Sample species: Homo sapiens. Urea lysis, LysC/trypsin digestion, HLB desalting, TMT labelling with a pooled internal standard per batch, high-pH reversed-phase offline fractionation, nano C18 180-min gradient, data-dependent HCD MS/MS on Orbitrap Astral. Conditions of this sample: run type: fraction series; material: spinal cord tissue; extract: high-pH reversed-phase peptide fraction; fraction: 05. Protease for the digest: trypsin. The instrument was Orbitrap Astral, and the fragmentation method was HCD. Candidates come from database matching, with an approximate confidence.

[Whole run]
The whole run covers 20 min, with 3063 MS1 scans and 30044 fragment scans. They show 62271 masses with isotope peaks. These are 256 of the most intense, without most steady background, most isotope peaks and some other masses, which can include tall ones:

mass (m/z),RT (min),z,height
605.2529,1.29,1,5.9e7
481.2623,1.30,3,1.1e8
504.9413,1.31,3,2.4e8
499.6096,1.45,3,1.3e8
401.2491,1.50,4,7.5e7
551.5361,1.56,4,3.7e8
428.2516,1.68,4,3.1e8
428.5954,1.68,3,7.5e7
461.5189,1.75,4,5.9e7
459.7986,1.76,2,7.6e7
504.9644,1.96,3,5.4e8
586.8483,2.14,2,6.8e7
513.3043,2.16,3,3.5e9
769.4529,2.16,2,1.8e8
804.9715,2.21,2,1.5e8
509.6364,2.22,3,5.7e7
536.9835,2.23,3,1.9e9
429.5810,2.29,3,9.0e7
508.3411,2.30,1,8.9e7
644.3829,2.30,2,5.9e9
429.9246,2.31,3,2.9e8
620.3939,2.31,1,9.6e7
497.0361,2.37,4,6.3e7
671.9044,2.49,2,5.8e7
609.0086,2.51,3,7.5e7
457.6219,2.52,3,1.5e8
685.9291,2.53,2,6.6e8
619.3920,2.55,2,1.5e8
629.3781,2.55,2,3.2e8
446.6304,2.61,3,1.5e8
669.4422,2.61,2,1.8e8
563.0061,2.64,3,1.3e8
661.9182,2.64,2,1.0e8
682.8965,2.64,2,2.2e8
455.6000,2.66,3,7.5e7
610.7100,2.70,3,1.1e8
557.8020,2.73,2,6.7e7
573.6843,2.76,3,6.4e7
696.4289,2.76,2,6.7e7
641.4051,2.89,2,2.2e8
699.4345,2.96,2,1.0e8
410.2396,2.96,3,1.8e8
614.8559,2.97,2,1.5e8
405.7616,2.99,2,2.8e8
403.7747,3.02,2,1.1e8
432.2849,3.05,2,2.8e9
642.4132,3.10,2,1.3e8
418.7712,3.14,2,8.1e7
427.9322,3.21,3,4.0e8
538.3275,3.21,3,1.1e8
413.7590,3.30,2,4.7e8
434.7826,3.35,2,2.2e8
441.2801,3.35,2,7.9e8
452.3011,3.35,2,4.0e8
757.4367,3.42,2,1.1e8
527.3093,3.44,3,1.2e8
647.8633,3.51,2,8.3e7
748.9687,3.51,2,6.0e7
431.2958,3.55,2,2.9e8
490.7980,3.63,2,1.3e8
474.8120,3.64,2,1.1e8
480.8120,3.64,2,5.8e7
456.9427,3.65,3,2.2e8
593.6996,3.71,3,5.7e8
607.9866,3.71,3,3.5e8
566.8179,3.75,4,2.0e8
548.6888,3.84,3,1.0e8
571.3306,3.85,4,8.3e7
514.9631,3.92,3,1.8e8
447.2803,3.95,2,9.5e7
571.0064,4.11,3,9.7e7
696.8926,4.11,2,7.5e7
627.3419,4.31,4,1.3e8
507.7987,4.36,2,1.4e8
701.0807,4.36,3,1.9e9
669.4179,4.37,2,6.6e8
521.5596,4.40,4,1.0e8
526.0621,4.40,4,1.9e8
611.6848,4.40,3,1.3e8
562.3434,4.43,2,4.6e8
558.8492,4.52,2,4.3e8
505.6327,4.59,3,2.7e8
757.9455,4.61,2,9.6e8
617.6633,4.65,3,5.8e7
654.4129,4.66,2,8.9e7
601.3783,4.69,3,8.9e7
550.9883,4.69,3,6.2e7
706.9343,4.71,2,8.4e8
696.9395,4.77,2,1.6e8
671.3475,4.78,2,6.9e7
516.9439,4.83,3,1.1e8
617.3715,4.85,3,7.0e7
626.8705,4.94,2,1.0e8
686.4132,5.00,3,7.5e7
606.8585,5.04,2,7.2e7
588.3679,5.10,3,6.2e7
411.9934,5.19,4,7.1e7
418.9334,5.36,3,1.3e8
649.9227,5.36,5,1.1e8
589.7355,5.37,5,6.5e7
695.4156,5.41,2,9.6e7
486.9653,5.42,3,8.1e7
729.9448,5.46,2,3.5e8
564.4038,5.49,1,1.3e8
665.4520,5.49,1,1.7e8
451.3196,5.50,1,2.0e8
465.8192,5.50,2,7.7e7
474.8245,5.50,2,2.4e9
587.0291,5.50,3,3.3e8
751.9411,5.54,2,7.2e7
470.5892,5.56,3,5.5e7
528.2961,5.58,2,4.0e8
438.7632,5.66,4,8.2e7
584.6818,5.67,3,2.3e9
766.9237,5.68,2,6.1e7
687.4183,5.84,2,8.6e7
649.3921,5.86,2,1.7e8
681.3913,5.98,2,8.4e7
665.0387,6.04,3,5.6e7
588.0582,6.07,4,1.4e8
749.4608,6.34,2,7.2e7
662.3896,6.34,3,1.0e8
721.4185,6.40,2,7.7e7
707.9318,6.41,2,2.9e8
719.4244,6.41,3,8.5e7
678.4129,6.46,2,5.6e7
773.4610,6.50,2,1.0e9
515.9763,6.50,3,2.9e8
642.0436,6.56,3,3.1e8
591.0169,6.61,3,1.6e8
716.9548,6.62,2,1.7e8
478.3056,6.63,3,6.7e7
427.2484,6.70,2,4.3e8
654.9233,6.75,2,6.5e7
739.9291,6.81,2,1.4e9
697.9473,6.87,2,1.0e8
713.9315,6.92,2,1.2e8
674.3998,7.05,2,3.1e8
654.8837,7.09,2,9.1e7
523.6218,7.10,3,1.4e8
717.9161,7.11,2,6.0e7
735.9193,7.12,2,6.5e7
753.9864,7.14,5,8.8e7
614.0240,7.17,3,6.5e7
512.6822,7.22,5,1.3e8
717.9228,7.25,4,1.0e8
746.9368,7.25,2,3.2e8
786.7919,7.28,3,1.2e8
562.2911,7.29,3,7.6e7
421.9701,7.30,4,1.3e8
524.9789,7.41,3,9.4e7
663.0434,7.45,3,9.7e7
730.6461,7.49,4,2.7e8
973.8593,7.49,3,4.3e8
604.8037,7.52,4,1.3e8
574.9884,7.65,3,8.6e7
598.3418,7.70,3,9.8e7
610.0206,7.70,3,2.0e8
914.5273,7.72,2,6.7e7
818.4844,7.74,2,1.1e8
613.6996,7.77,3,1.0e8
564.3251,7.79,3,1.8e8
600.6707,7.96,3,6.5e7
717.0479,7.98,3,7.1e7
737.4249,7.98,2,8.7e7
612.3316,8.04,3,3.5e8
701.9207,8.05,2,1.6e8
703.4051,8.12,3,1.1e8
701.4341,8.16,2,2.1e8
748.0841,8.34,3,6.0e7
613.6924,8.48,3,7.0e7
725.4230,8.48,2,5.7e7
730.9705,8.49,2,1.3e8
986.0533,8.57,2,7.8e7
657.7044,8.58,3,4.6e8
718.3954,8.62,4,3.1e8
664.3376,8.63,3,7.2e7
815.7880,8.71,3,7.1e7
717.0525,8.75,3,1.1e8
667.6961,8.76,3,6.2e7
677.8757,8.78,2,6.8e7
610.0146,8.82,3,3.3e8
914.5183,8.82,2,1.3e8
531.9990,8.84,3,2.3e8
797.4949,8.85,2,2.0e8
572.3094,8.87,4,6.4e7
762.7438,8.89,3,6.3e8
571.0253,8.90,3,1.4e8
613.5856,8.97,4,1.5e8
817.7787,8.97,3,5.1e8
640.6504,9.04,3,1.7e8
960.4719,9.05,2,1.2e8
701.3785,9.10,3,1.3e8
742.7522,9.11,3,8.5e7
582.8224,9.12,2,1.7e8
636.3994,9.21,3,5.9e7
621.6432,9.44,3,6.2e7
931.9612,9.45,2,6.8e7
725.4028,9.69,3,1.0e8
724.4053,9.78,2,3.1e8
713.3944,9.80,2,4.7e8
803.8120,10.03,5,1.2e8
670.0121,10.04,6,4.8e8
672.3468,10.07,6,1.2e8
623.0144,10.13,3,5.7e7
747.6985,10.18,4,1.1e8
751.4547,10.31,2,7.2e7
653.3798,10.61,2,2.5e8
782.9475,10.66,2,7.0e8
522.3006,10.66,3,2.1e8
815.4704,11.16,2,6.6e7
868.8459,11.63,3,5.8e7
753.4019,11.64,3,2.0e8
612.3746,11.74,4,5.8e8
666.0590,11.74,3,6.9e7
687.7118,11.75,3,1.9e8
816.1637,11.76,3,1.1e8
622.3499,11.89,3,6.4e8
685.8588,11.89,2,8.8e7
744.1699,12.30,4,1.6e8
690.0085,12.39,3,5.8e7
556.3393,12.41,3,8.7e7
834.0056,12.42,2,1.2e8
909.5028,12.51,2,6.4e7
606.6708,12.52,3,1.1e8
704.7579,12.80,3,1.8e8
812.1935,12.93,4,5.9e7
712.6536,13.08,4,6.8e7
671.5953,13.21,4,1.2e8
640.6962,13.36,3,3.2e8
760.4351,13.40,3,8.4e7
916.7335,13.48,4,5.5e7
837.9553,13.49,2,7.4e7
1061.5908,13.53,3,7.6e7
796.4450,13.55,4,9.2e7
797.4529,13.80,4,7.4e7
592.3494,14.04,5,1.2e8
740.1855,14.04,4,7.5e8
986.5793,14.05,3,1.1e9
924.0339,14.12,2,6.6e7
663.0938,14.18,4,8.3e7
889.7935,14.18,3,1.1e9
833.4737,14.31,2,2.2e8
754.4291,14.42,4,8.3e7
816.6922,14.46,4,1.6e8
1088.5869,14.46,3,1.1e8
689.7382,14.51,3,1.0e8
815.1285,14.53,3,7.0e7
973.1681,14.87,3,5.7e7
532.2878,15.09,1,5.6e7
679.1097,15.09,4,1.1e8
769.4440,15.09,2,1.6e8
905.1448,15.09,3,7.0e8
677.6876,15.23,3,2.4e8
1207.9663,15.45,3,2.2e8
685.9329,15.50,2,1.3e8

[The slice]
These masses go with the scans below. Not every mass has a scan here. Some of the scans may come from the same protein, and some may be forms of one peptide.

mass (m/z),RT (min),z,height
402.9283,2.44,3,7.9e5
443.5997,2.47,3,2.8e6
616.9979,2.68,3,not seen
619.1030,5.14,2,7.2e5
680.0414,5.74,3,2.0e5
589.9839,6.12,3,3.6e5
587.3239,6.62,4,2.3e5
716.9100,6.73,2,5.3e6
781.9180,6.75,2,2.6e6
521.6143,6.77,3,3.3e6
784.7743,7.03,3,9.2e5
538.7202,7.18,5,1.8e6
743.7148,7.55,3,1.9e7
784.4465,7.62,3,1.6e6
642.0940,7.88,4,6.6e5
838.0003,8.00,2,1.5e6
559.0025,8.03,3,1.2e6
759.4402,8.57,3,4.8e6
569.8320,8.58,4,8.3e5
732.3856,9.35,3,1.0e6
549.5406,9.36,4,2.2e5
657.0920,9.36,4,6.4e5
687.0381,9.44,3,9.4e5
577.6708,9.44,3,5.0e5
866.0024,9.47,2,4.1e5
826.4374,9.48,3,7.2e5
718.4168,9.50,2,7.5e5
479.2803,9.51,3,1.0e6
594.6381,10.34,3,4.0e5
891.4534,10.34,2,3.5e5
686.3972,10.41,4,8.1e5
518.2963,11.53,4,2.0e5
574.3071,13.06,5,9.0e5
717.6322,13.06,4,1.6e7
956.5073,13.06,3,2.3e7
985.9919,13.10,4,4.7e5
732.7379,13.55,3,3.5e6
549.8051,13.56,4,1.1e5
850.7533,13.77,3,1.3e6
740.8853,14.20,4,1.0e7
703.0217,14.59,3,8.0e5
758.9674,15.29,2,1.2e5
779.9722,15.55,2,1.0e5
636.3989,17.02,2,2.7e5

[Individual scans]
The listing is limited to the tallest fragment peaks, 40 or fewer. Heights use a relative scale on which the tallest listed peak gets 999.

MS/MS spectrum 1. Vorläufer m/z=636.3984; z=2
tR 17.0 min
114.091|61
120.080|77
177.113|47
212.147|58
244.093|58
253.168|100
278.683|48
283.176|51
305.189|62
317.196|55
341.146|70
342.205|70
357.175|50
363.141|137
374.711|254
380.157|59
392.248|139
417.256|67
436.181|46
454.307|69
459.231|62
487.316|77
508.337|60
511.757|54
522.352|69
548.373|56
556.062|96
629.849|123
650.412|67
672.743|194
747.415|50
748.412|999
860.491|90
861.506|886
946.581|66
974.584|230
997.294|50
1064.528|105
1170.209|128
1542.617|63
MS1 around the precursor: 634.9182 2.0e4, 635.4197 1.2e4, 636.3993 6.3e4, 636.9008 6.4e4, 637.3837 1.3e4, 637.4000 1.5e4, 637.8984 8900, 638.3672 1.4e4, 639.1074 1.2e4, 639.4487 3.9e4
Possible sequences: no peptide assigned

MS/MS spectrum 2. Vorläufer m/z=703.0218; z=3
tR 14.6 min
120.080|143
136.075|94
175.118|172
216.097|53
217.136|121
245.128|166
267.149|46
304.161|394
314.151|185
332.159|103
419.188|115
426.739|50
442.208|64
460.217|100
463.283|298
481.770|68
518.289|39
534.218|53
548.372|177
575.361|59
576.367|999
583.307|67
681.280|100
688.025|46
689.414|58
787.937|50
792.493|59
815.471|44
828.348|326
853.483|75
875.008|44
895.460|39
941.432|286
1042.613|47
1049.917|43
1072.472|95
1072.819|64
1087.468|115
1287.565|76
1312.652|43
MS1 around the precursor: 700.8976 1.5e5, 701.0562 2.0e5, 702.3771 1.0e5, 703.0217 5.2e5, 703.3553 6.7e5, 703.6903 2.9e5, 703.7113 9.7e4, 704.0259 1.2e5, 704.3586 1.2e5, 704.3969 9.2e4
Possible sequences:
  [TMTpro]-TGIPFSQMIFFDDER 0.99
From: Magnesium-dependent phosphatase 1 (MDP1, Q86V88)
Peak identities: 120.080 (imm F); 175.118 (y1); 216.097 (SQ internal); 245.128 (PF internal); 304.161 (y2); 314.151 (PFS-H2O internal); 332.159 (PFS internal); 419.188 (y3); 460.217 (PFSQ internal); 463.283 (b2); 534.218 (y4); 548.372 (a3); 576.367 (b3); 681.280 (y5); 828.348 (y6); 941.432 (y7); 1072.472 (y8); 1287.565 (y10)

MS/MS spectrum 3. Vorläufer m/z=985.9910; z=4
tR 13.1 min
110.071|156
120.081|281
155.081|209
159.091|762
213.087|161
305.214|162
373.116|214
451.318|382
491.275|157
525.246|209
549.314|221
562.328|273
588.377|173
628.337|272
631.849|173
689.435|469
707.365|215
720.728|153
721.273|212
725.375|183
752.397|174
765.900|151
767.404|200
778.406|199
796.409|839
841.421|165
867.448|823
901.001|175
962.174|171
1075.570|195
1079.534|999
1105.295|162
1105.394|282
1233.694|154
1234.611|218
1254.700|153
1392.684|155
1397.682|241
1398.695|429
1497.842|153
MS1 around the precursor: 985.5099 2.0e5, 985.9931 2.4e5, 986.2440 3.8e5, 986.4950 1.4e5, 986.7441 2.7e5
Possible sequences:
  [TMTpro]-GEFSAAPDPGWPDC[Carbamidomethyl]FNSGVFVFQPSLHTHK[TMTpro] at M+1 0.85
  something else 0.15
From: Glycogenin-2 (GYG2, O15488)
Peak identities: 110.071 (imm H); 120.081 (imm F); 155.081 (PG internal); 159.091 (imm W); 213.087 (PD internal); 305.214 (tag ion); 373.116 (PDC[Carbamidomethyl] internal); 451.318 (y1); 491.275 (b2); 562.328 (y7++); 588.377 (y2); 707.365 (b4-H2O); 725.375 (b4); 778.406 (b5-H2O); 796.409 (b5); 867.448 (b6); 901.001 (y13++); 1079.534 (b8); 1233.694 (y8-H2O); 1497.842 (y10)

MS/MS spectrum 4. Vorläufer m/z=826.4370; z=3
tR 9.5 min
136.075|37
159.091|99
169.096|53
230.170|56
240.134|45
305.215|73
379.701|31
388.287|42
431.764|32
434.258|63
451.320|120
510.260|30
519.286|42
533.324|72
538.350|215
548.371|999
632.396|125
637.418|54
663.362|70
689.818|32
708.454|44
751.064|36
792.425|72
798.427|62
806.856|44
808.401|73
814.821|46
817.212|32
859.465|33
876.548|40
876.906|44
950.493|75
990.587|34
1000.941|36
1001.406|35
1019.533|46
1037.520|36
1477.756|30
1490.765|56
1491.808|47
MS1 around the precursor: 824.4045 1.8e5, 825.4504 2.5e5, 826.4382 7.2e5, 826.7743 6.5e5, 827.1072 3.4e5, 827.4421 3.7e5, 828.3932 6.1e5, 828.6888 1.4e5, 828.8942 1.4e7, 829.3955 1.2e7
Possible sequences:
  [TMTpro]-VEVC[Carbamidomethyl]GTSWTYNPAAVSK[TMTpro] 0.99
From: E3 ubiquitin-protein ligase MIB1 (MIB1, Q86YT6)
Peak identities: 136.075 (imm Y); 159.091 (imm W); 240.134 (PAA internal); 305.215 (tag ion); 451.320 (y1); 533.324 (b2); 538.350 (y2); 632.396 (b3); 637.418 (y3); 708.454 (y4); 792.425 (b4); 876.548 (y6); 950.493 (b6); 990.587 (y7); 1037.520 (b7)

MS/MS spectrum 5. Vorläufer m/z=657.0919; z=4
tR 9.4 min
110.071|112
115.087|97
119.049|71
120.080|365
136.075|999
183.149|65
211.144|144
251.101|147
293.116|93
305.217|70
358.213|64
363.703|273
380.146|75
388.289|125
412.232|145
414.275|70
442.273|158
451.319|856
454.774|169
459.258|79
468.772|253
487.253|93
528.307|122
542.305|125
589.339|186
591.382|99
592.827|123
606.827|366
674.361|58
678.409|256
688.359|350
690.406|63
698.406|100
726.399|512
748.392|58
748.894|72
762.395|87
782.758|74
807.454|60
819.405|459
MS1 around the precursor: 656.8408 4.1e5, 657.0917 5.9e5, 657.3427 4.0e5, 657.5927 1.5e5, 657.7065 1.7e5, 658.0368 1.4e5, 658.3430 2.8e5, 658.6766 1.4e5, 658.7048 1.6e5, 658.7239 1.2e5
Possible sequences:
  [TMTpro]-HFHPLFEYFDYESRK[TMTpro] at M+2 0.90
From: Vacuolar protein sorting-associated protein 35 (VPS35, Q96QK1)
Peak identities: 110.071 (imm H); 120.080 (imm F); 136.075 (imm Y); 183.149 (PL-CO internal); 211.144 (PL internal); 358.213 (PLF internal); 363.703 (b3++); 380.146 (YES internal); 412.232 (b4++); 414.275 (a1); 442.273 (b1); 451.319 (y1); 468.772 (b5++); 487.253 (PLFE internal); 542.305 (b6++); 589.339 (b2); 606.827 (b7++); 688.359 (b8++); 698.406 (a3); 726.399 (b3); 819.405 (b10++)

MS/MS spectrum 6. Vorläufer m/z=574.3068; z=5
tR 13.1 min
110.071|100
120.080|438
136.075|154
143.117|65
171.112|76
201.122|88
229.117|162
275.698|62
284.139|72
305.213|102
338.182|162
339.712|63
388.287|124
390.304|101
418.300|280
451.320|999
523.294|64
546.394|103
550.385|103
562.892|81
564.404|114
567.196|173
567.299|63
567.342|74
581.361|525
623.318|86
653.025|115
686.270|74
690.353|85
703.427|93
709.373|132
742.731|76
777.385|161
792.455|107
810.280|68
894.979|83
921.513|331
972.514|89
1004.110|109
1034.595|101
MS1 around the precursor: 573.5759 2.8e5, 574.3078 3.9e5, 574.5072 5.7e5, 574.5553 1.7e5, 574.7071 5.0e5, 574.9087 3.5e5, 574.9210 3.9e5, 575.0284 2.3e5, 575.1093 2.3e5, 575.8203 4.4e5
Possible sequences:
  [TMTpro]-LYPWGIVEVENPGHC[Carbamidomethyl]DFVK[TMTpro] 0.90
From: Septin-4 (SEPTIN4, O43236)
Peak identities: 110.071 (imm H); 120.080 (imm F); 136.075 (imm Y); 143.117 (GI-CO internal); 171.112 (GI internal); 201.122 (VE-CO internal); 229.117 (VE internal); 275.698 (y2++); 284.139 (PW internal); 305.213 (tag ion); 390.304 (a1); 418.300 (b1); 451.320 (y1); 550.385 (y2); 567.196 (PGHC[Carbamidomethyl]D internal); 581.361 (b2); 623.318 (y8-H2O++); 921.513 (b5); 972.514 (y5); 1034.595 (b6)

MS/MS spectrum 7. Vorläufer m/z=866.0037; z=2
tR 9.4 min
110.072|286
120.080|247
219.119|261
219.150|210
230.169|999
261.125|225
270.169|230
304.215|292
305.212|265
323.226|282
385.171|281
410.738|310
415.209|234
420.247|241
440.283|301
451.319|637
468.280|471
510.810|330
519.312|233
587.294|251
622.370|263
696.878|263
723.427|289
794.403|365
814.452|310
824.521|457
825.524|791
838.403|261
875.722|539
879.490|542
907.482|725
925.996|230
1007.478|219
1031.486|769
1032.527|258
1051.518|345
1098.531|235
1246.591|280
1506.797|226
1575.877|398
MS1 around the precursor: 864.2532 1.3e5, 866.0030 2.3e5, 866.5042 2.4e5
Possible sequences:
  [TMTpro]-YGPDGLPYLK[TMTpro] 0.90
From: Fibroblast growth factor receptor 2 (FGFR2, P21802)
Peak identities: 305.212 (tag ion); 440.283 (a1); 451.319 (y1); 468.280 (b1); 794.403 (b5); 824.521 (y4); 879.490 (a6); 907.482 (b6)

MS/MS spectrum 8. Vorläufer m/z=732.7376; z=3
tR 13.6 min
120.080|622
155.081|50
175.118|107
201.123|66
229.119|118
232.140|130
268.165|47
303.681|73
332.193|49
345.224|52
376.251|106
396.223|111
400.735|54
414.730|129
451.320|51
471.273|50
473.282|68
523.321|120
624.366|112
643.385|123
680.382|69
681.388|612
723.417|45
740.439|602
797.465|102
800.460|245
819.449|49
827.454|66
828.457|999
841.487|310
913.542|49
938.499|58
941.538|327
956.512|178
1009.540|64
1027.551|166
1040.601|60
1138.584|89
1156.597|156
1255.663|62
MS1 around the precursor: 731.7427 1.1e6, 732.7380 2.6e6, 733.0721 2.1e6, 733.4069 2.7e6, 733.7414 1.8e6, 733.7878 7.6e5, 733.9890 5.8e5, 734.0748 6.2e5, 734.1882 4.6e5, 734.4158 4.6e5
Possible sequences:
  [TMTpro]-AFTGFIVEADTPGIQIGR 0.99
From: Medium-chain specific acyl-CoA dehydrogenase, mitochondrial (ACADM, P11310)
Peak identities: 120.080 (imm F); 155.081 (PG internal); 175.118 (y1); 201.123 (VE-CO internal); 229.119 (VE internal); 232.140 (y2); 268.165 (PGI internal); 345.224 (y3); 376.251 (b1); 396.223 (PGIQ internal); 473.282 (y4); 523.321 (b2); 624.366 (b3); 643.385 (y6); 681.388 (b4); 723.417 (y7-NH3); 740.439 (y7); 800.460 (a5); 828.457 (b5); 841.487 (y8); 913.542 (a6); 938.499 (y9-H2O); 941.538 (b6); 956.512 (y9); 1009.540 (y10-H2O); 1027.551 (y10); 1040.601 (b7); 1138.584 (y11-H2O); 1156.597 (y11); 1255.663 (y12)

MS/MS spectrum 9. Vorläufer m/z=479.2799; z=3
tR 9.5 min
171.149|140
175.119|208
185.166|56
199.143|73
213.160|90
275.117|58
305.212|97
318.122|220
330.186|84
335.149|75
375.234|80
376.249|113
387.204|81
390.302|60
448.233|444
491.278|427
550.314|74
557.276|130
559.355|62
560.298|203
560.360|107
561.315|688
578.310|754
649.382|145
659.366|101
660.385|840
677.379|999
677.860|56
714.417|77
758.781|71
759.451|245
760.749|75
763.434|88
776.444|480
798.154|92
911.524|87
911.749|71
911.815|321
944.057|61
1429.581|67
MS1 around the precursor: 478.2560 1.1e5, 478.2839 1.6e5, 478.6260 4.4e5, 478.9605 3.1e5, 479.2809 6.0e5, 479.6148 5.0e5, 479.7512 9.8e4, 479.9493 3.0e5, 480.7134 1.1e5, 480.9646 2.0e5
Possible sequences:
  [TMTpro]-ADSVVVLLC[Carbamidomethyl]R 0.99
From: Regulator of nonsense transcripts 1 (UPF1, Q92900)
Peak identities: 171.149 (VV-CO internal); 175.119 (y1); 185.166 (VL-CO internal); 199.143 (VV internal); 213.160 (VL internal); 305.212 (tag ion); 318.122 (y2-NH3); 335.149 (y2); 376.249 (b1); 387.204 (LLC[Carbamidomethyl] internal); 448.233 (y3); 491.278 (b2); 550.314 (a3); 560.298 (b3-H2O); 561.315 (y4); 578.310 (b3); 649.382 (a4); 659.366 (b4-H2O); 660.385 (y5); 677.379 (b4); 759.451 (y6); 776.444 (b5)

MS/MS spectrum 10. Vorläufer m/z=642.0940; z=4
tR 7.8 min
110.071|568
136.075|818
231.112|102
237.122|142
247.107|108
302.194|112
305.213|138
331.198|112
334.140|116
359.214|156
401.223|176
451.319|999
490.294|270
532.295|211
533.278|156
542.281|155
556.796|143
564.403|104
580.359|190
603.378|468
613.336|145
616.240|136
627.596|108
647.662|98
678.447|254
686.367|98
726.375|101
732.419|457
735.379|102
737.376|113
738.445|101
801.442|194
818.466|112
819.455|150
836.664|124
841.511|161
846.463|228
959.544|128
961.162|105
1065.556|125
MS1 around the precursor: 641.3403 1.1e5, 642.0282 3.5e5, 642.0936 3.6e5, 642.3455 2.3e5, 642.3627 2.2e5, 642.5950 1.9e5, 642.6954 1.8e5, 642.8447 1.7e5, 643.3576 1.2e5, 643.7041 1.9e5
Possible sequences:
  [TMTpro]-VQEANIHQFMAQFHEK[TMTpro] 0.98
From: Ubiquitin conjugation factor E4 A (UBE4A, Q14139)
Peak identities: 110.071 (imm H); 305.213 (tag ion); 359.214 (y3++); 451.319 (y1); 532.295 (y6++); 580.359 (y2); 686.367 (b9++); 726.375 (y9-H2O++); 732.419 (b4); 735.379 (y9++); 818.466 (a5); 846.463 (b5); 959.544 (b6)

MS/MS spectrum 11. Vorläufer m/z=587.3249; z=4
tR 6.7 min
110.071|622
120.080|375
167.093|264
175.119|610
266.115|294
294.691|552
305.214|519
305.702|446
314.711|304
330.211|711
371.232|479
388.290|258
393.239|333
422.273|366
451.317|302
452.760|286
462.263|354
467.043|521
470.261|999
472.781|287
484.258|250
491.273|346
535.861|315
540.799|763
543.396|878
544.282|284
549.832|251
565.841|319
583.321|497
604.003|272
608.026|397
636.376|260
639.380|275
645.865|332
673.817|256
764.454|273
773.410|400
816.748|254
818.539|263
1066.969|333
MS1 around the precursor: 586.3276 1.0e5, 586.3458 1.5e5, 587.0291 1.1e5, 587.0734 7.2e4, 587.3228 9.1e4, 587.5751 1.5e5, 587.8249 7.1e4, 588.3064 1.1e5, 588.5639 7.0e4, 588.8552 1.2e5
Possible sequences:
  [TMTpro]-M[Oxidation]HLAGHLPLGPQLEQLDR at M+1 0.60
  something else 0.40
From: LIM domain kinase 1 (LIMK1, P53667), if the peptide is right
Peak identities: 110.071 (imm H); 175.119 (y1); 305.214 (tag ion); 484.258 (b6++); 540.799 (b7++); 645.865 (b9++); 773.410 (y6)

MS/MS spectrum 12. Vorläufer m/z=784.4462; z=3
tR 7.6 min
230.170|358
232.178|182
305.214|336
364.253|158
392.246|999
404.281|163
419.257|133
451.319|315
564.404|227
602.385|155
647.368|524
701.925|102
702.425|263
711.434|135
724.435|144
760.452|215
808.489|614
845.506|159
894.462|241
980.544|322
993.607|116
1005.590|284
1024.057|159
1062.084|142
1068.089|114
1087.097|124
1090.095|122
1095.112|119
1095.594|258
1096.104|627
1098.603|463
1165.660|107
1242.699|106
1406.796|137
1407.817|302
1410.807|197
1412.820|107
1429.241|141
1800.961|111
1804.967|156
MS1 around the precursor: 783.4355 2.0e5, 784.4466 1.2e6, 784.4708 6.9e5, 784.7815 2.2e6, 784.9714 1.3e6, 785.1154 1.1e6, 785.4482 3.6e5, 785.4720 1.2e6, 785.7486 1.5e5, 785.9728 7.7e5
Possible sequences:
  [TMTpro]-SPLTMDQIRPNTELK[TMTpro] 0.90
From: Ubiquitin conjugation factor E4 A (UBE4A, Q14139)
Peak identities: 305.214 (tag ion); 364.253 (a1); 392.246 (b1); 451.319 (y1); 564.404 (y2); 602.385 (b3); 701.925 (y9++); 894.462 (b13++); 980.544 (y14++); 1005.590 (y6)

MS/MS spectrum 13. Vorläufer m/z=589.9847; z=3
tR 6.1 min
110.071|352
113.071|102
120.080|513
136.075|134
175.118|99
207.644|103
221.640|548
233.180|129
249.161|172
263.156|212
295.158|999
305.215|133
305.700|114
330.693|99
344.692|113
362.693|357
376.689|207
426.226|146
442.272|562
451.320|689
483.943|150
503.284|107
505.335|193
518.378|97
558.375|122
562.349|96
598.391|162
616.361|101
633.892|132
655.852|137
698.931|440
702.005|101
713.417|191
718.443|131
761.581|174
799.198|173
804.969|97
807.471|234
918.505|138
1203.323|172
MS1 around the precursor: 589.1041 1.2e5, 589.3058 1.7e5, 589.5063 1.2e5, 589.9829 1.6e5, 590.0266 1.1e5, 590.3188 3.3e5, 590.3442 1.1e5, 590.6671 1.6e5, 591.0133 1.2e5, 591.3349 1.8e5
Possible sequences:
  [TMTpro]-HM[Oxidation]YVFGDFK[TMTpro] 0.99
From: Endoplasmic reticulum resident protein 44 (ERP44, Q9BS26)
Peak identities: 110.071 (imm H); 120.080 (imm F); 136.075 (imm Y); 221.640 (b1++); 295.158 (b2++); 305.215 (tag ion); 376.689 (b3++); 426.226 (b4++); 442.272 (b1); 451.320 (y1); 598.391 (y2); 713.417 (y3)

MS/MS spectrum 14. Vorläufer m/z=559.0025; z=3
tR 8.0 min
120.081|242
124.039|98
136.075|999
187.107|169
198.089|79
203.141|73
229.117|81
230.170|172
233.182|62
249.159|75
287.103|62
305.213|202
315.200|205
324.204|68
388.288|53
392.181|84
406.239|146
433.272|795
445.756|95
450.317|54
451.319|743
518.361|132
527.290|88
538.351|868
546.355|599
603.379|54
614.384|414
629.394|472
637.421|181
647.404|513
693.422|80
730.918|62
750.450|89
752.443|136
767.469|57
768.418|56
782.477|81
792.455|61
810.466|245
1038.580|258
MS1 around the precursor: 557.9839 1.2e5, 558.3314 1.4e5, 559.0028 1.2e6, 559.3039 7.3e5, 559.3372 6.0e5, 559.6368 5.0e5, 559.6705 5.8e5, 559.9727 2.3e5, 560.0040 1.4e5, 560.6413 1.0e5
Possible sequences:
  [TMTpro]-QLTYLDVSK[TMTpro] 0.99
From: Erbin (ERBIN, Q96RT1)
Peak identities: 136.075 (imm Y); 187.107 (VS internal); 229.117 (LD internal); 305.213 (tag ion); 392.181 (YLD internal); 433.272 (b1); 451.319 (y1); 518.361 (a2); 538.351 (y2); 546.355 (b2); 629.394 (b3-H2O); 637.421 (y3); 647.404 (b3); 752.443 (y4); 782.477 (a4); 792.455 (b4-H2O); 810.466 (b4); 1038.580 (b6)

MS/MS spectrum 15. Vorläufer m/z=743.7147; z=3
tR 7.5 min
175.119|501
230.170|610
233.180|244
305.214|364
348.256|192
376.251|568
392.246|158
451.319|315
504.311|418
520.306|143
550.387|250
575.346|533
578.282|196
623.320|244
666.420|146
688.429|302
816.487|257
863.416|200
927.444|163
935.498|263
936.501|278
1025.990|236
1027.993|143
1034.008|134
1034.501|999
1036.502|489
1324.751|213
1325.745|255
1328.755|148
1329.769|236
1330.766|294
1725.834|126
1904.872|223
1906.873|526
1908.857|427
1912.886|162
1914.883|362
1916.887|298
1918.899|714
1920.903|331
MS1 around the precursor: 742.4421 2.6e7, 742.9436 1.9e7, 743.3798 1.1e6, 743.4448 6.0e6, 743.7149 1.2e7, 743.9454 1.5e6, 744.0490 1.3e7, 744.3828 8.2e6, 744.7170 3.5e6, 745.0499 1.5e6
Possible sequences:
  [TMTpro]-AGAEVNVLNDM[Oxidation]GDTPLHR 0.60
  something else 0.40
From: Oxysterol-binding protein-related protein 1 (OSBPL1A, Q9BXW6), if the peptide is right
Peak identities: 175.119 (y1); 305.214 (tag ion); 348.256 (a1); 376.251 (b1); 504.311 (b3); 863.416 (y15++); 927.444 (y17++); 1725.834 (y15)

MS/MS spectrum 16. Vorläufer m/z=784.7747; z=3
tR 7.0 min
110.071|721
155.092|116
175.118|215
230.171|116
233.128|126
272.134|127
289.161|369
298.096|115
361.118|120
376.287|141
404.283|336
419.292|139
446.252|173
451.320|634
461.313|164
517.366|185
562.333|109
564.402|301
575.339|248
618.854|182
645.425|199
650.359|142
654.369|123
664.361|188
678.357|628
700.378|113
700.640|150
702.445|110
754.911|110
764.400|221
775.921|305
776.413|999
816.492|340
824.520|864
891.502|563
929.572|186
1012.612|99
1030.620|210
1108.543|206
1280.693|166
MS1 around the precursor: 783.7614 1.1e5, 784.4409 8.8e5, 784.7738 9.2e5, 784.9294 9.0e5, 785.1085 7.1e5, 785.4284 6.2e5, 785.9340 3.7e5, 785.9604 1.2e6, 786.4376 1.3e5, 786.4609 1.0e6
Possible sequences:
  [TMTpro]-VLQGNITHC[Carbamidomethyl]AEPYIK[TMTpro] at M+1 0.99
From: Dedicator of cytokinesis protein 11 (DOCK11, Q5JSL3)
Peak identities: 110.071 (imm H); 298.096 (HC[Carbamidomethyl] internal); 361.118 (C[Carbamidomethyl]AE internal); 376.287 (a1); 404.283 (b1); 451.320 (y1); 517.366 (b2); 564.402 (y2); 575.339 (b8-H2O++); 645.425 (b3); 664.361 (b9++); 702.445 (b4); 764.400 (b11++); 816.492 (b5); 824.520 (y4); 929.572 (b6); 1012.612 (b7-H2O); 1030.620 (b7)

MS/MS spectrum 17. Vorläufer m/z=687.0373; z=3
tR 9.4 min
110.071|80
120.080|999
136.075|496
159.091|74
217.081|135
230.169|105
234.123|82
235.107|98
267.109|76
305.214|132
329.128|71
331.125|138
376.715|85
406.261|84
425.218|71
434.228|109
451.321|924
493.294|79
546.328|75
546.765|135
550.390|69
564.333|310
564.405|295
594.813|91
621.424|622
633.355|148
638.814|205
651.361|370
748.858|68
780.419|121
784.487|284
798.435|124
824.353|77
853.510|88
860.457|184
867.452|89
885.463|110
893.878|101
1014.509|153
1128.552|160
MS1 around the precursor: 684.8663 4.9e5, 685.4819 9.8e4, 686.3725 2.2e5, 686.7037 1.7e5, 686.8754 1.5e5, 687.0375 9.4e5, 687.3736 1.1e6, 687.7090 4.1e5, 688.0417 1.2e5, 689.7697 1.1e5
Possible sequences:
  [TMTpro]-TSASFSENFYGLK[TMTpro] 0.99
From: Peroxisome assembly protein 12 (PEX12, O00623)
Peak identities: 120.080 (imm F); 136.075 (imm Y); 217.081 (SE internal); 235.107 (SF internal); 305.214 (tag ion); 331.125 (SEN internal); 406.261 (b1); 451.321 (y1); 493.294 (b2); 546.328 (b3-H2O); 564.333 (b3); 564.405 (y2); 621.424 (y3); 633.355 (b4-H2O); 651.361 (b4); 780.419 (b5-H2O); 784.487 (y4); 798.435 (b5); 867.452 (b6-H2O); 885.463 (b6); 1014.509 (b7); 1128.552 (b8)

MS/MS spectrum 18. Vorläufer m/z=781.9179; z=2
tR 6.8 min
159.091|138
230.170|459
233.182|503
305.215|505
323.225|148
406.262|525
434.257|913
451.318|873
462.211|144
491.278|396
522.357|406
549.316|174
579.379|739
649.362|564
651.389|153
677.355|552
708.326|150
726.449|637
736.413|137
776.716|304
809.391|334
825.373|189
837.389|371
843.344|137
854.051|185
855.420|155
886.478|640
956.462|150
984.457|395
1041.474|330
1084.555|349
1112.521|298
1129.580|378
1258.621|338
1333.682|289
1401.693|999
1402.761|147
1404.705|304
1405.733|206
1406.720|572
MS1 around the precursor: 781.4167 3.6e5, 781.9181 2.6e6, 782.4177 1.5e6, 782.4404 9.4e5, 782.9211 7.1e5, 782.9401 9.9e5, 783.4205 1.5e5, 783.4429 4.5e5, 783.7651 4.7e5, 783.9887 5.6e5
Possible sequences:
  [TMTpro]-EGWC[Carbamidomethyl]FGAK[TMTpro] 0.99
From: Proline dehydrogenase 1, mitochondrial (PRODH, O43272)
Peak identities: 159.091 (imm W); 305.215 (tag ion); 406.262 (a1); 434.257 (b1); 451.318 (y1); 491.278 (b2); 522.357 (y2); 579.379 (y3); 649.362 (a3); 677.355 (b3); 726.449 (y4); 809.391 (a4); 837.389 (b4); 886.478 (y5); 956.462 (a5); 984.457 (b5); 1041.474 (b6); 1112.521 (b7); 1129.580 (y7)

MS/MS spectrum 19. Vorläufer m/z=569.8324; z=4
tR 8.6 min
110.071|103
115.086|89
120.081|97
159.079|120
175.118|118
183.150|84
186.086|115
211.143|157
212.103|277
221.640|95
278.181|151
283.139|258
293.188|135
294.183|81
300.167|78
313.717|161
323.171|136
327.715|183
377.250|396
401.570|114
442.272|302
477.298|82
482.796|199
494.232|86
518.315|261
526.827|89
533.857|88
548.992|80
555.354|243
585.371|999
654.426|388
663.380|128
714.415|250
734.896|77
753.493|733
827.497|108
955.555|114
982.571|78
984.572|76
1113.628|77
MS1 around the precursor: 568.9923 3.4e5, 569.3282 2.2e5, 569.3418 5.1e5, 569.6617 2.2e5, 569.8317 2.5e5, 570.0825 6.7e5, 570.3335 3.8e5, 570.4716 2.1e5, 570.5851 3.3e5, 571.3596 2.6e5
Possible sequences:
  [TMTpro]-HLVVPNAQTGQLEPLLSR 0.99
From: Proline dehydrogenase 1, mitochondrial (PRODH, O43272)
Peak identities: 110.071 (imm H); 175.118 (y1); 183.150 (PL-CO internal); 186.086 (NA internal); 211.143 (PL internal); 212.103 (PN internal); 221.640 (b1++); 278.181 (b2++); 283.139 (PNA internal); 293.188 (y5++); 327.715 (b3++); 377.250 (b4++); 442.272 (b1); 482.796 (b6++); 518.315 (b7++); 555.354 (b2); 585.371 (y5); 654.426 (b3); 714.415 (y6); 753.493 (b4); 827.497 (y7); 955.555 (y8); 1113.628 (y10)

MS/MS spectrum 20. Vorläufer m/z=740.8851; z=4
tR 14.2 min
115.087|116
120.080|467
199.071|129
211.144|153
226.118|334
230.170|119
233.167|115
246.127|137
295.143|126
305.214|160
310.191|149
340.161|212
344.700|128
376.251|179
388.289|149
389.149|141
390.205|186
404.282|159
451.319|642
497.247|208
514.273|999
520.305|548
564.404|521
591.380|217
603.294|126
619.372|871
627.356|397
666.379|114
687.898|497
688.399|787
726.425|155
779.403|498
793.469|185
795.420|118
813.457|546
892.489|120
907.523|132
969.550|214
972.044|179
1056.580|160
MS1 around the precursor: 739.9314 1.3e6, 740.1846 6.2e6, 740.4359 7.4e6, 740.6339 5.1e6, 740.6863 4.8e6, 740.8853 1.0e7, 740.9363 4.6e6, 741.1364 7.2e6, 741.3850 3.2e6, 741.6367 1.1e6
Possible sequences:
  [TMTpro]-ASGVC[Carbamidomethyl]IDSEFFLTTASGVSVLPQNR at M+1 0.99
From: Secernin-1 (SCRN1, Q12765)
Peak identities: 120.080 (imm F); 211.144 (LP internal); 226.118 (PQ internal); 295.143 (FF internal); 305.214 (tag ion); 340.161 (PQN internal); 376.251 (b1); 389.149 (C[Carbamidomethyl]ID internal); 497.247 (y4-NH3); 514.273 (y4); 520.305 (b3); 591.380 (a4); 619.372 (b4); 627.356 (y5); 726.425 (y6); 779.403 (b5); 813.457 (y7); 892.489 (b6); 969.550 (y9); 1056.580 (y10)

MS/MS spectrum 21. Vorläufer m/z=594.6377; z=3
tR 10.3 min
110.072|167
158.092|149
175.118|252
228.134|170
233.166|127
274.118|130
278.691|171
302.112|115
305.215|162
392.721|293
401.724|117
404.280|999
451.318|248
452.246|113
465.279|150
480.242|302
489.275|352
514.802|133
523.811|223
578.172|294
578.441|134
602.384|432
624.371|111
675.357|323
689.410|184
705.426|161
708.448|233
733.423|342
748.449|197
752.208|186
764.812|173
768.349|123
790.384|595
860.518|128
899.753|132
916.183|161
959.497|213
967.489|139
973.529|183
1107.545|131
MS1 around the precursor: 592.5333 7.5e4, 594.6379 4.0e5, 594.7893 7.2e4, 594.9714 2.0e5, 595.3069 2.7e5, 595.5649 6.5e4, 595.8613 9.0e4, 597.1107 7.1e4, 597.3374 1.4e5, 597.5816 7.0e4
Possible sequences:
  [TMTpro]-VPTMC[Carbamidomethyl]VDWSNIR 0.99
From: RAF proto-oncogene serine/threonine-protein kinase (RAF1, P04049)
Peak identities: 158.092 (y1-NH3); 175.118 (y1); 305.215 (tag ion); 404.280 (b1); 489.275 (y4); 602.384 (b3); 675.357 (y5); 705.426 (a4); 733.423 (b4); 790.384 (y6); 1107.545 (b7)

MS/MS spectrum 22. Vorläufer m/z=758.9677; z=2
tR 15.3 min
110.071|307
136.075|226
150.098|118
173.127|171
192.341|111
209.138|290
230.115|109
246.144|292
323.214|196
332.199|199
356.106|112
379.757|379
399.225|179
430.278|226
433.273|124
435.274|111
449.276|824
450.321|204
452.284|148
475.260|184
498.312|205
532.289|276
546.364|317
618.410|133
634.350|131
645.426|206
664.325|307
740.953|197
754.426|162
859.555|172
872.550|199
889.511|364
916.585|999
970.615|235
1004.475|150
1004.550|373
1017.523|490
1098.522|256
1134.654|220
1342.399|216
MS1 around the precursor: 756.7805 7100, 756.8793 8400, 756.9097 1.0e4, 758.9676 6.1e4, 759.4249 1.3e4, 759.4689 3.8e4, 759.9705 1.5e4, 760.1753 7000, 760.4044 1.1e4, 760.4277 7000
Possible sequences:
  [TMTpro]-QIVLTGILEQV 0.99
From: Vacuolar protein sorting-associated protein 35 (VPS35, Q96QK1)
Peak identities: 246.144 (y2); 433.273 (b1); 546.364 (b2); 645.426 (b3); 859.555 (b5); 916.585 (b6)

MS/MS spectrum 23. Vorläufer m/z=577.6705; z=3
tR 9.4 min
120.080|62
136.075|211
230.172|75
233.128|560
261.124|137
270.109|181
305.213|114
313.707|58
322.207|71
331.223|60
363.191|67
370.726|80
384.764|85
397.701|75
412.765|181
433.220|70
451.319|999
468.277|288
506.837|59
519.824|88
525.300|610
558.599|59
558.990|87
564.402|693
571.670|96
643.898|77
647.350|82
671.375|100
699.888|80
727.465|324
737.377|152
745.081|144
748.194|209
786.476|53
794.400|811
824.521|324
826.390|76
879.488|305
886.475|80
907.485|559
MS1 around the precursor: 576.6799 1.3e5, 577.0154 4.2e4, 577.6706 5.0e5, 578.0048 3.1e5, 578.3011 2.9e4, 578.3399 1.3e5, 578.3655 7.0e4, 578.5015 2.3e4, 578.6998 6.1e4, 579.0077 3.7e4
The same neutral mass as scan 7, at another charge and at about the same time. The peaks in common include that scan's b1, b5, b6, y1 and y4.
Possible sequences:
  [TMTpro]-YGPDGLPYLK[TMTpro] 0.99
From: Fibroblast growth factor receptor 2 (FGFR2, P21802)
Peak identities: 136.075 (imm Y); 233.128 (PY-CO internal); 261.124 (PY internal); 270.109 (GPD internal); 305.213 (tag ion); 412.765 (y4++); 451.319 (y1); 468.277 (b1); 525.300 (b2); 564.402 (y2); 571.670 (precursor-H2O+++); 727.465 (y3); 737.377 (b4); 794.400 (b5); 824.521 (y4); 879.488 (a6); 907.485 (b6)

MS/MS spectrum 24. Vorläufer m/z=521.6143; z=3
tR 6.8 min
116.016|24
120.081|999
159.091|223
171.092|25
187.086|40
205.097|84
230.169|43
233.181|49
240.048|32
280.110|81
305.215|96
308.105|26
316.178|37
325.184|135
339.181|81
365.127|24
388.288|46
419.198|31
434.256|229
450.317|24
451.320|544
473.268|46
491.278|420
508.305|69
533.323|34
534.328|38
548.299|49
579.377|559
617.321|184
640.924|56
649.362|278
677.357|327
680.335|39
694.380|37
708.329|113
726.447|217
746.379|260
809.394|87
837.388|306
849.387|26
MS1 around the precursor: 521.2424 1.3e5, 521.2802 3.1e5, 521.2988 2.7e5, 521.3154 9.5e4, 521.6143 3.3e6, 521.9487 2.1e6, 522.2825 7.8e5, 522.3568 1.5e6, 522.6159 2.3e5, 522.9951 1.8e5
Same neutral mass as scan 18, at another charge and at about the same time. Recurring here: that scan's b1, b2, b3, b4, y1, y3 and y4.
Possible sequences:
  [TMTpro]-EGWC[Carbamidomethyl]FGAK[TMTpro] 0.99
From: Proline dehydrogenase 1, mitochondrial (PRODH, O43272)
Peak identities: 120.081 (imm F); 159.091 (imm W); 205.097 (FG internal); 280.110 (C[Carbamidomethyl]F-CO internal); 305.215 (tag ion); 308.105 (C[Carbamidomethyl]F internal); 365.127 (C[Carbamidomethyl]FG internal); 434.256 (b1); 451.320 (y1); 473.268 (b2-H2O); 491.278 (b2); 579.377 (y3); 649.362 (a3); 677.357 (b3); 726.447 (y4); 809.394 (a4); 837.388 (b4)

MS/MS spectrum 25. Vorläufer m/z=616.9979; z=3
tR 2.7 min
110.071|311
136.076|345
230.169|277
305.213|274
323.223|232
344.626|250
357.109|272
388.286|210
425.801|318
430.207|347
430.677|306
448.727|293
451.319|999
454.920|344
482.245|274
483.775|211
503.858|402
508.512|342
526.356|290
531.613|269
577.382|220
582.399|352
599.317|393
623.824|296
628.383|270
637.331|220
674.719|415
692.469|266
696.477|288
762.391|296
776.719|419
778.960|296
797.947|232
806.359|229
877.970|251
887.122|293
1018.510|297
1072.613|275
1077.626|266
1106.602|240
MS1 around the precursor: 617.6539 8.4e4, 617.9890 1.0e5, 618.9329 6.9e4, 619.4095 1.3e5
Possible sequences:
  [TMTpro]-NSMASM[Oxidation]SQQLK[TMTpro] 0.85
  something else 0.15
From: Inhibitor of nuclear factor kappa-B kinase subunit beta (IKBKB, O14920)
Peak identities: 305.213 (tag ion); 451.319 (y1); 637.331 (b3); 692.469 (y3); 1077.626 (y7-CH4SO)

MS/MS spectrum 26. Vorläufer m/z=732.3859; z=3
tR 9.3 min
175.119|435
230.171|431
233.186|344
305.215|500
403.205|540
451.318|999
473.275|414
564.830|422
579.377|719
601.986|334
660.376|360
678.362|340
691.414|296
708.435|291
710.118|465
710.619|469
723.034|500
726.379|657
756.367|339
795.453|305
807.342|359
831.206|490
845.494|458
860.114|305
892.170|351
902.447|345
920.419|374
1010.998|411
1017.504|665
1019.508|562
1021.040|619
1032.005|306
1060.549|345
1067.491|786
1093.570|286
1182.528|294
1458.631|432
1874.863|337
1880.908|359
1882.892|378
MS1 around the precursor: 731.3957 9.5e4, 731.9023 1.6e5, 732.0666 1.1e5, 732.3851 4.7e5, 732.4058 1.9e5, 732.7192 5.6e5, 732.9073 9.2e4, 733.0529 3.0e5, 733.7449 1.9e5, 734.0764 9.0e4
Possible sequences:
  [TMTpro]-K[TMTpro]FEDFLGSMENNR 0.99
From: Spectrin beta chain, erythrocytic (SPTB, P11277)
Peak identities: 175.119 (y1); 305.215 (tag ion); 403.205 (y3); 564.830 (b4++); 726.379 (precursor-H2O+++); 807.342 (y7); 920.419 (y8); 1067.491 (y9); 1182.528 (y10); 1458.631 (y12)

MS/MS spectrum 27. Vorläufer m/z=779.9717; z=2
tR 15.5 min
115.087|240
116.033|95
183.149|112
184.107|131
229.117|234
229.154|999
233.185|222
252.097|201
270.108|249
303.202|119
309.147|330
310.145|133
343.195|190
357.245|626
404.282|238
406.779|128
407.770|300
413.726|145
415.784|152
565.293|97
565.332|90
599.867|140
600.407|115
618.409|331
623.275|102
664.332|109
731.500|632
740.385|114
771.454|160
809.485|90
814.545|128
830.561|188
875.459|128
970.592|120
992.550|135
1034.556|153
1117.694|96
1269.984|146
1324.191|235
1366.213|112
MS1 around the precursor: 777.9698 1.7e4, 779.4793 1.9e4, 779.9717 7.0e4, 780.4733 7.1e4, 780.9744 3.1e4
Possible sequences:
  [TMTpro]-VLTIVEASVNPI 0.99
From: Erbin (ERBIN, Q96RT1)
Peak identities: 229.154 (y2); 343.195 (y3); 404.282 (b1); 600.407 (b3-H2O); 618.409 (b3); 731.500 (b4); 771.454 (precursor-NH3++); 830.561 (b5); 1117.694 (b8)

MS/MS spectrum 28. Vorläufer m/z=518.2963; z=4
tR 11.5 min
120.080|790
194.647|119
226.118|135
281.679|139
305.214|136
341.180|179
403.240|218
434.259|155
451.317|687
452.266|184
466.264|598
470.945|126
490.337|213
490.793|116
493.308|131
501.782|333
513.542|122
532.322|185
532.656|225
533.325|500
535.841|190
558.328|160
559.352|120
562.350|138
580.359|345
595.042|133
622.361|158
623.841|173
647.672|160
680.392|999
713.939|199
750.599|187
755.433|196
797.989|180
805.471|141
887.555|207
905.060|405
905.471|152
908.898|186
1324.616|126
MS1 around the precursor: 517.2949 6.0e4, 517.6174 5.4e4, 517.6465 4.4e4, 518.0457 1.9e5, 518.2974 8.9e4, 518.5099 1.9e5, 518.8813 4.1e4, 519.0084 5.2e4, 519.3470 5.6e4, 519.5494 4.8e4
Possible sequences:
  [TMTpro]-EVFPTAALMPGAEK[TMTpro] at M+1 0.90
From: Pseudouridine-5'-phosphatase (PUDP, Q08623)
Peak identities: 120.080 (imm F); 226.118 (PGA internal); 281.679 (y2-H2O++); 305.214 (tag ion); 341.180 (PTAA internal); 403.240 (y5++); 434.259 (b1); 451.317 (y1); 513.542 (precursor-H2O++++); 533.325 (b2); 562.350 (y2-H2O); 580.359 (y2); 680.392 (b3); 805.471 (y5)

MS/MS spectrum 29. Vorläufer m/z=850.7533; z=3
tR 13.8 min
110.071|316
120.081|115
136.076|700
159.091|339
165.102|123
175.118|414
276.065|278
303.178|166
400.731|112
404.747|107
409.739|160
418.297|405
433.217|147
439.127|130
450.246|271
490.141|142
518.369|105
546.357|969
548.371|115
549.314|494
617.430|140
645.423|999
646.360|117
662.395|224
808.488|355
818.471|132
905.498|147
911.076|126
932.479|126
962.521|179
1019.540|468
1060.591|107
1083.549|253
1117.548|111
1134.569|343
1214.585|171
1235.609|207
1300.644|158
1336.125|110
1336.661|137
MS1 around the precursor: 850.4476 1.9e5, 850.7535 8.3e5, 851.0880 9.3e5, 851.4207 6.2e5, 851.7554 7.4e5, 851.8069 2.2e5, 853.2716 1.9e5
Possible sequences:
  [TMTpro]-LQVYC[Carbamidomethyl]DMTTDGGGWIVFQR 0.99
From: Tenascin-R (TNR, Q92752)
Peak identities: 120.081 (imm F); 136.076 (imm Y); 159.091 (imm W); 175.118 (y1); 276.065 (C[Carbamidomethyl]D internal); 303.178 (y2); 418.297 (b1); 433.217 (y3-NH3); 439.127 (YC[Carbamidomethyl]D internal); 450.246 (y3); 546.357 (b2); 549.314 (y4); 617.430 (a3); 645.423 (b3); 662.395 (y5); 808.488 (b4); 905.498 (y7); 962.521 (y8); 1019.540 (y9); 1083.549 (b6); 1117.548 (y10-NH3); 1134.569 (y10); 1214.585 (b7); 1235.609 (y11); 1336.661 (y12)

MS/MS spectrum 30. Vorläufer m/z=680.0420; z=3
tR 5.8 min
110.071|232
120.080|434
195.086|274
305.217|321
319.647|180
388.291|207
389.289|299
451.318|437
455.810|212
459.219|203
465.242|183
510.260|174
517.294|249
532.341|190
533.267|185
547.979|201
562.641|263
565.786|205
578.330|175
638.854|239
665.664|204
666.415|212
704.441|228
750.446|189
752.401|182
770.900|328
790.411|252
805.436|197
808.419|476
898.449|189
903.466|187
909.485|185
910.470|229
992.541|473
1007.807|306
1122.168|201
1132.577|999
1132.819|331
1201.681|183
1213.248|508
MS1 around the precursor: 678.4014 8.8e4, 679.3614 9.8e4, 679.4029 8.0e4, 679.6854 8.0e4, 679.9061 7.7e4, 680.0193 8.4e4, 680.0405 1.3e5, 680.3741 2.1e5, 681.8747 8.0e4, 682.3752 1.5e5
Possible sequences:
  [TMTpro]-C[Carbamidomethyl]LETLAIQC[Carbamidomethyl]GHK[TMTpro] 0.99
From: Rho GTPase-activating protein 45 (ARHGAP45, Q92619)
Peak identities: 110.071 (imm H); 305.217 (tag ion); 451.318 (y1); 465.242 (b1); 578.330 (b2); 790.411 (b4-H2O); 805.436 (y4); 808.419 (b4); 992.541 (b6)

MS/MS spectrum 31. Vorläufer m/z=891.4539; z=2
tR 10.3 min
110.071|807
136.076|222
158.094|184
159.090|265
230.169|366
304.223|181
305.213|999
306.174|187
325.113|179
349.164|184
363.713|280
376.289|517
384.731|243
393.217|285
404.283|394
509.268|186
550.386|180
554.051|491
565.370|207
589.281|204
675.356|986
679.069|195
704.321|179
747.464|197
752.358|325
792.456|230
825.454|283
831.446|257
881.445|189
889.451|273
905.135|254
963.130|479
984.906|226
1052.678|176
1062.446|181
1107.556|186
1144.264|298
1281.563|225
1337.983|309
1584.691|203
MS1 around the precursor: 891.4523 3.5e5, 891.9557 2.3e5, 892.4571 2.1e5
Same neutral mass as scan 21, at another charge and at about the same time. Shared peaks include that scan's b1, b7 and y5.
Possible sequences:
  [TMTpro]-VPTMC[Carbamidomethyl]VDWSNIR 0.90
From: RAF proto-oncogene serine/threonine-protein kinase (RAF1, P04049)
Peak identities: 158.094 (y1-NH3); 159.090 (imm W); 305.213 (tag ion); 376.289 (a1); 404.283 (b1); 675.356 (y5); 889.451 (y7); 1107.556 (b7); 1281.563 (y10)

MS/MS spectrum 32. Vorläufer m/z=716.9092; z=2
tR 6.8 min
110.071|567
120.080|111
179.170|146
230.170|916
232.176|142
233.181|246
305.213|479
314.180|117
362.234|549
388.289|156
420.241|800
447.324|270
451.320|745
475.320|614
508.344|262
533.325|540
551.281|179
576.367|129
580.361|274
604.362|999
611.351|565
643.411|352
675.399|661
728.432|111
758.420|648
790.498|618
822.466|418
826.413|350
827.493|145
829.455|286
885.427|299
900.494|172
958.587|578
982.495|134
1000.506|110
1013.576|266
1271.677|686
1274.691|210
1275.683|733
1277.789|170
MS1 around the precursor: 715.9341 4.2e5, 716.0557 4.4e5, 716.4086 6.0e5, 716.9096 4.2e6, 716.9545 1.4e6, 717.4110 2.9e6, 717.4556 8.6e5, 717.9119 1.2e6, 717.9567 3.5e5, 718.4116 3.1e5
Possible sequences:
  [TMTpro]-DLAAFC[Carbamidomethyl]K[TMTpro] 0.99
From: Spectrin beta chain, erythrocytic (SPTB, P11277)
Peak identities: 120.080 (imm F); 305.213 (tag ion); 420.241 (b1); 451.320 (y1); 533.325 (b2); 576.367 (a3); 604.362 (b3); 611.351 (y2); 675.399 (b4); 758.420 (y3); 822.466 (b5); 829.455 (y4); 900.494 (y5); 982.495 (b6); 1013.576 (y6)

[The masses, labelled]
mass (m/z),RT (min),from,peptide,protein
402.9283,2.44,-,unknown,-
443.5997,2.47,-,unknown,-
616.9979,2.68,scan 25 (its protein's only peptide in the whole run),[TMTpro]-NSMASM[Oxidation]SQQLK[TMTpro],IKBKB (rests on one peptide)
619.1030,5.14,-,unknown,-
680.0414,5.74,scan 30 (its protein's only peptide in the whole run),[TMTpro]-C[Carbamidomethyl]LETLAIQC[Carbamidomethyl]GHK[TMTpro],ARHGAP45 (rests on one peptide)
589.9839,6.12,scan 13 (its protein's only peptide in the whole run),[TMTpro]-HM[Oxidation]YVFGDFK[TMTpro],ERP44 (rests on one peptide)
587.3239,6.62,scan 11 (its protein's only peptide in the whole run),[TMTpro]-M[Oxidation]HLAGHLPLGPQLEQLDR at M+1 (uncertain),"LIMK1, if the peptide is right (rests on one peptide)"
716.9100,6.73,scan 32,[TMTpro]-DLAAFC[Carbamidomethyl]K[TMTpro],SPTB
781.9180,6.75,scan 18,[TMTpro]-EGWC[Carbamidomethyl]FGAK[TMTpro],PRODH
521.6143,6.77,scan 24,[TMTpro]-EGWC[Carbamidomethyl]FGAK[TMTpro],PRODH
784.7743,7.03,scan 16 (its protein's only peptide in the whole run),[TMTpro]-VLQGNITHC[Carbamidomethyl]AEPYIK[TMTpro] at M+1,DOCK11 (rests on one peptide)
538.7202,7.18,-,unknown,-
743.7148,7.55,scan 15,[TMTpro]-AGAEVNVLNDM[Oxidation]GDTPLHR (uncertain),"OSBPL1A, if the peptide is right"
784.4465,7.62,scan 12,[TMTpro]-SPLTMDQIRPNTELK[TMTpro],UBE4A
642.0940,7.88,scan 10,[TMTpro]-VQEANIHQFMAQFHEK[TMTpro],UBE4A
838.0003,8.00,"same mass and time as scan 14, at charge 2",[TMTpro]-QLTYLDVSK[TMTpro],ERBIN
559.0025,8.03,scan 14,[TMTpro]-QLTYLDVSK[TMTpro],ERBIN
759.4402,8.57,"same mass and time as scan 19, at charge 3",[TMTpro]-HLVVPNAQTGQLEPLLSR,PRODH
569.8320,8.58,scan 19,[TMTpro]-HLVVPNAQTGQLEPLLSR,PRODH
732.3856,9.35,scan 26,[TMTpro]-K[TMTpro]FEDFLGSMENNR,SPTB
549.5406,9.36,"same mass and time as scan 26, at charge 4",[TMTpro]-K[TMTpro]FEDFLGSMENNR,SPTB
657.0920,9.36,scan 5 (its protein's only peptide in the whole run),[TMTpro]-HFHPLFEYFDYESRK[TMTpro] at M+2,VPS35 (rests on one peptide)
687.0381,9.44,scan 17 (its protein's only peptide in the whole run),[TMTpro]-TSASFSENFYGLK[TMTpro],PEX12 (rests on one peptide)
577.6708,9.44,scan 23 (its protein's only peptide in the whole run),[TMTpro]-YGPDGLPYLK[TMTpro],FGFR2 (rests on one peptide)
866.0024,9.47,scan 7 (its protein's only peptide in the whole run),[TMTpro]-YGPDGLPYLK[TMTpro],FGFR2 (rests on one peptide)
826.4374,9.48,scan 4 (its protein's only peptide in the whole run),[TMTpro]-VEVC[Carbamidomethyl]GTSWTYNPAAVSK[TMTpro],MIB1 (rests on one peptide)
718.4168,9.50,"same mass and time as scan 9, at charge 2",[TMTpro]-ADSVVVLLC[Carbamidomethyl]R,UPF1
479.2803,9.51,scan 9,[TMTpro]-ADSVVVLLC[Carbamidomethyl]R,UPF1
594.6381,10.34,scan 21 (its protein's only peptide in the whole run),[TMTpro]-VPTMC[Carbamidomethyl]VDWSNIR,RAF1 (rests on one peptide)
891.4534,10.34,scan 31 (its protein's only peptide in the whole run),[TMTpro]-VPTMC[Carbamidomethyl]VDWSNIR,RAF1 (rests on one peptide)
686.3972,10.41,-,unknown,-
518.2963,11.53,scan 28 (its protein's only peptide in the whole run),[TMTpro]-EVFPTAALMPGAEK[TMTpro] at M+1,PUDP (rests on one peptide)
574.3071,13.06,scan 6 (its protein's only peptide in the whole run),[TMTpro]-LYPWGIVEVENPGHC[Carbamidomethyl]DFVK[TMTpro],SEPTIN4 (rests on one peptide)
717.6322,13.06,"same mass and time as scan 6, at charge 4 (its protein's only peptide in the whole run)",[TMTpro]-LYPWGIVEVENPGHC[Carbamidomethyl]DFVK[TMTpro],SEPTIN4 (rests on one peptide)
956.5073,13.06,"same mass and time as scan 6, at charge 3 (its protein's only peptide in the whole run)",[TMTpro]-LYPWGIVEVENPGHC[Carbamidomethyl]DFVK[TMTpro],SEPTIN4 (rests on one peptide)
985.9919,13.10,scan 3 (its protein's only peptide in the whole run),[TMTpro]-GEFSAAPDPGWPDC[Carbamidomethyl]FNSGVFVFQPSLHTHK[TMTpro] at M+1,GYG2 (rests on one peptide)
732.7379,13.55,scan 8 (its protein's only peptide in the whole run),[TMTpro]-AFTGFIVEADTPGIQIGR,ACADM (rests on one peptide)
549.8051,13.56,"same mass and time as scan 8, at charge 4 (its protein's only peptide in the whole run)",[TMTpro]-AFTGFIVEADTPGIQIGR,ACADM (rests on one peptide)
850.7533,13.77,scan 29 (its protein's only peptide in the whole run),[TMTpro]-LQVYC[Carbamidomethyl]DMTTDGGGWIVFQR,TNR (rests on one peptide)
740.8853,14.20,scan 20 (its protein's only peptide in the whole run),[TMTpro]-ASGVC[Carbamidomethyl]IDSEFFLTTASGVSVLPQNR at M+1,SCRN1 (rests on one peptide)
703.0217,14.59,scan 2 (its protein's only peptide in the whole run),[TMTpro]-TGIPFSQMIFFDDER,MDP1 (rests on one peptide)
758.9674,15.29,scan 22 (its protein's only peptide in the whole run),[TMTpro]-QIVLTGILEQV,VPS35 (rests on one peptide)
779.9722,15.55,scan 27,[TMTpro]-VLTIVEASVNPI,ERBIN
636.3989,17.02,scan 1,unknown,-

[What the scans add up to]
- Scans 5 and 22: 2 peptides of Vacuolar protein sorting-associated protein 35 (VPS35, Q96QK1). These scans cover residues 240-250 and 420-434 of its 796 residues.
- Scans 10 and 12: 2 peptides of Ubiquitin conjugation factor E4 A (UBE4A, Q14139). These scans cover residues 365-380 and 1034-1048 of its 1066 residues.
- Scans 14 and 27: 2 peptides of Erbin (ERBIN, Q96RT1). These scans cover residues 116-127 and 231-239 of its 1412 residues.
- Scans 18, 19 and 24: 2 peptides of Proline dehydrogenase 1, mitochondrial (PRODH, O43272). These scans cover residues 330-347 and 433-440 of its 600 residues.
- Scans 26 and 32: 2 peptides of Spectrin beta chain, erythrocytic (SPTB, P11277). These scans cover residues 730-736 and 1209-1221 of its 2137 residues.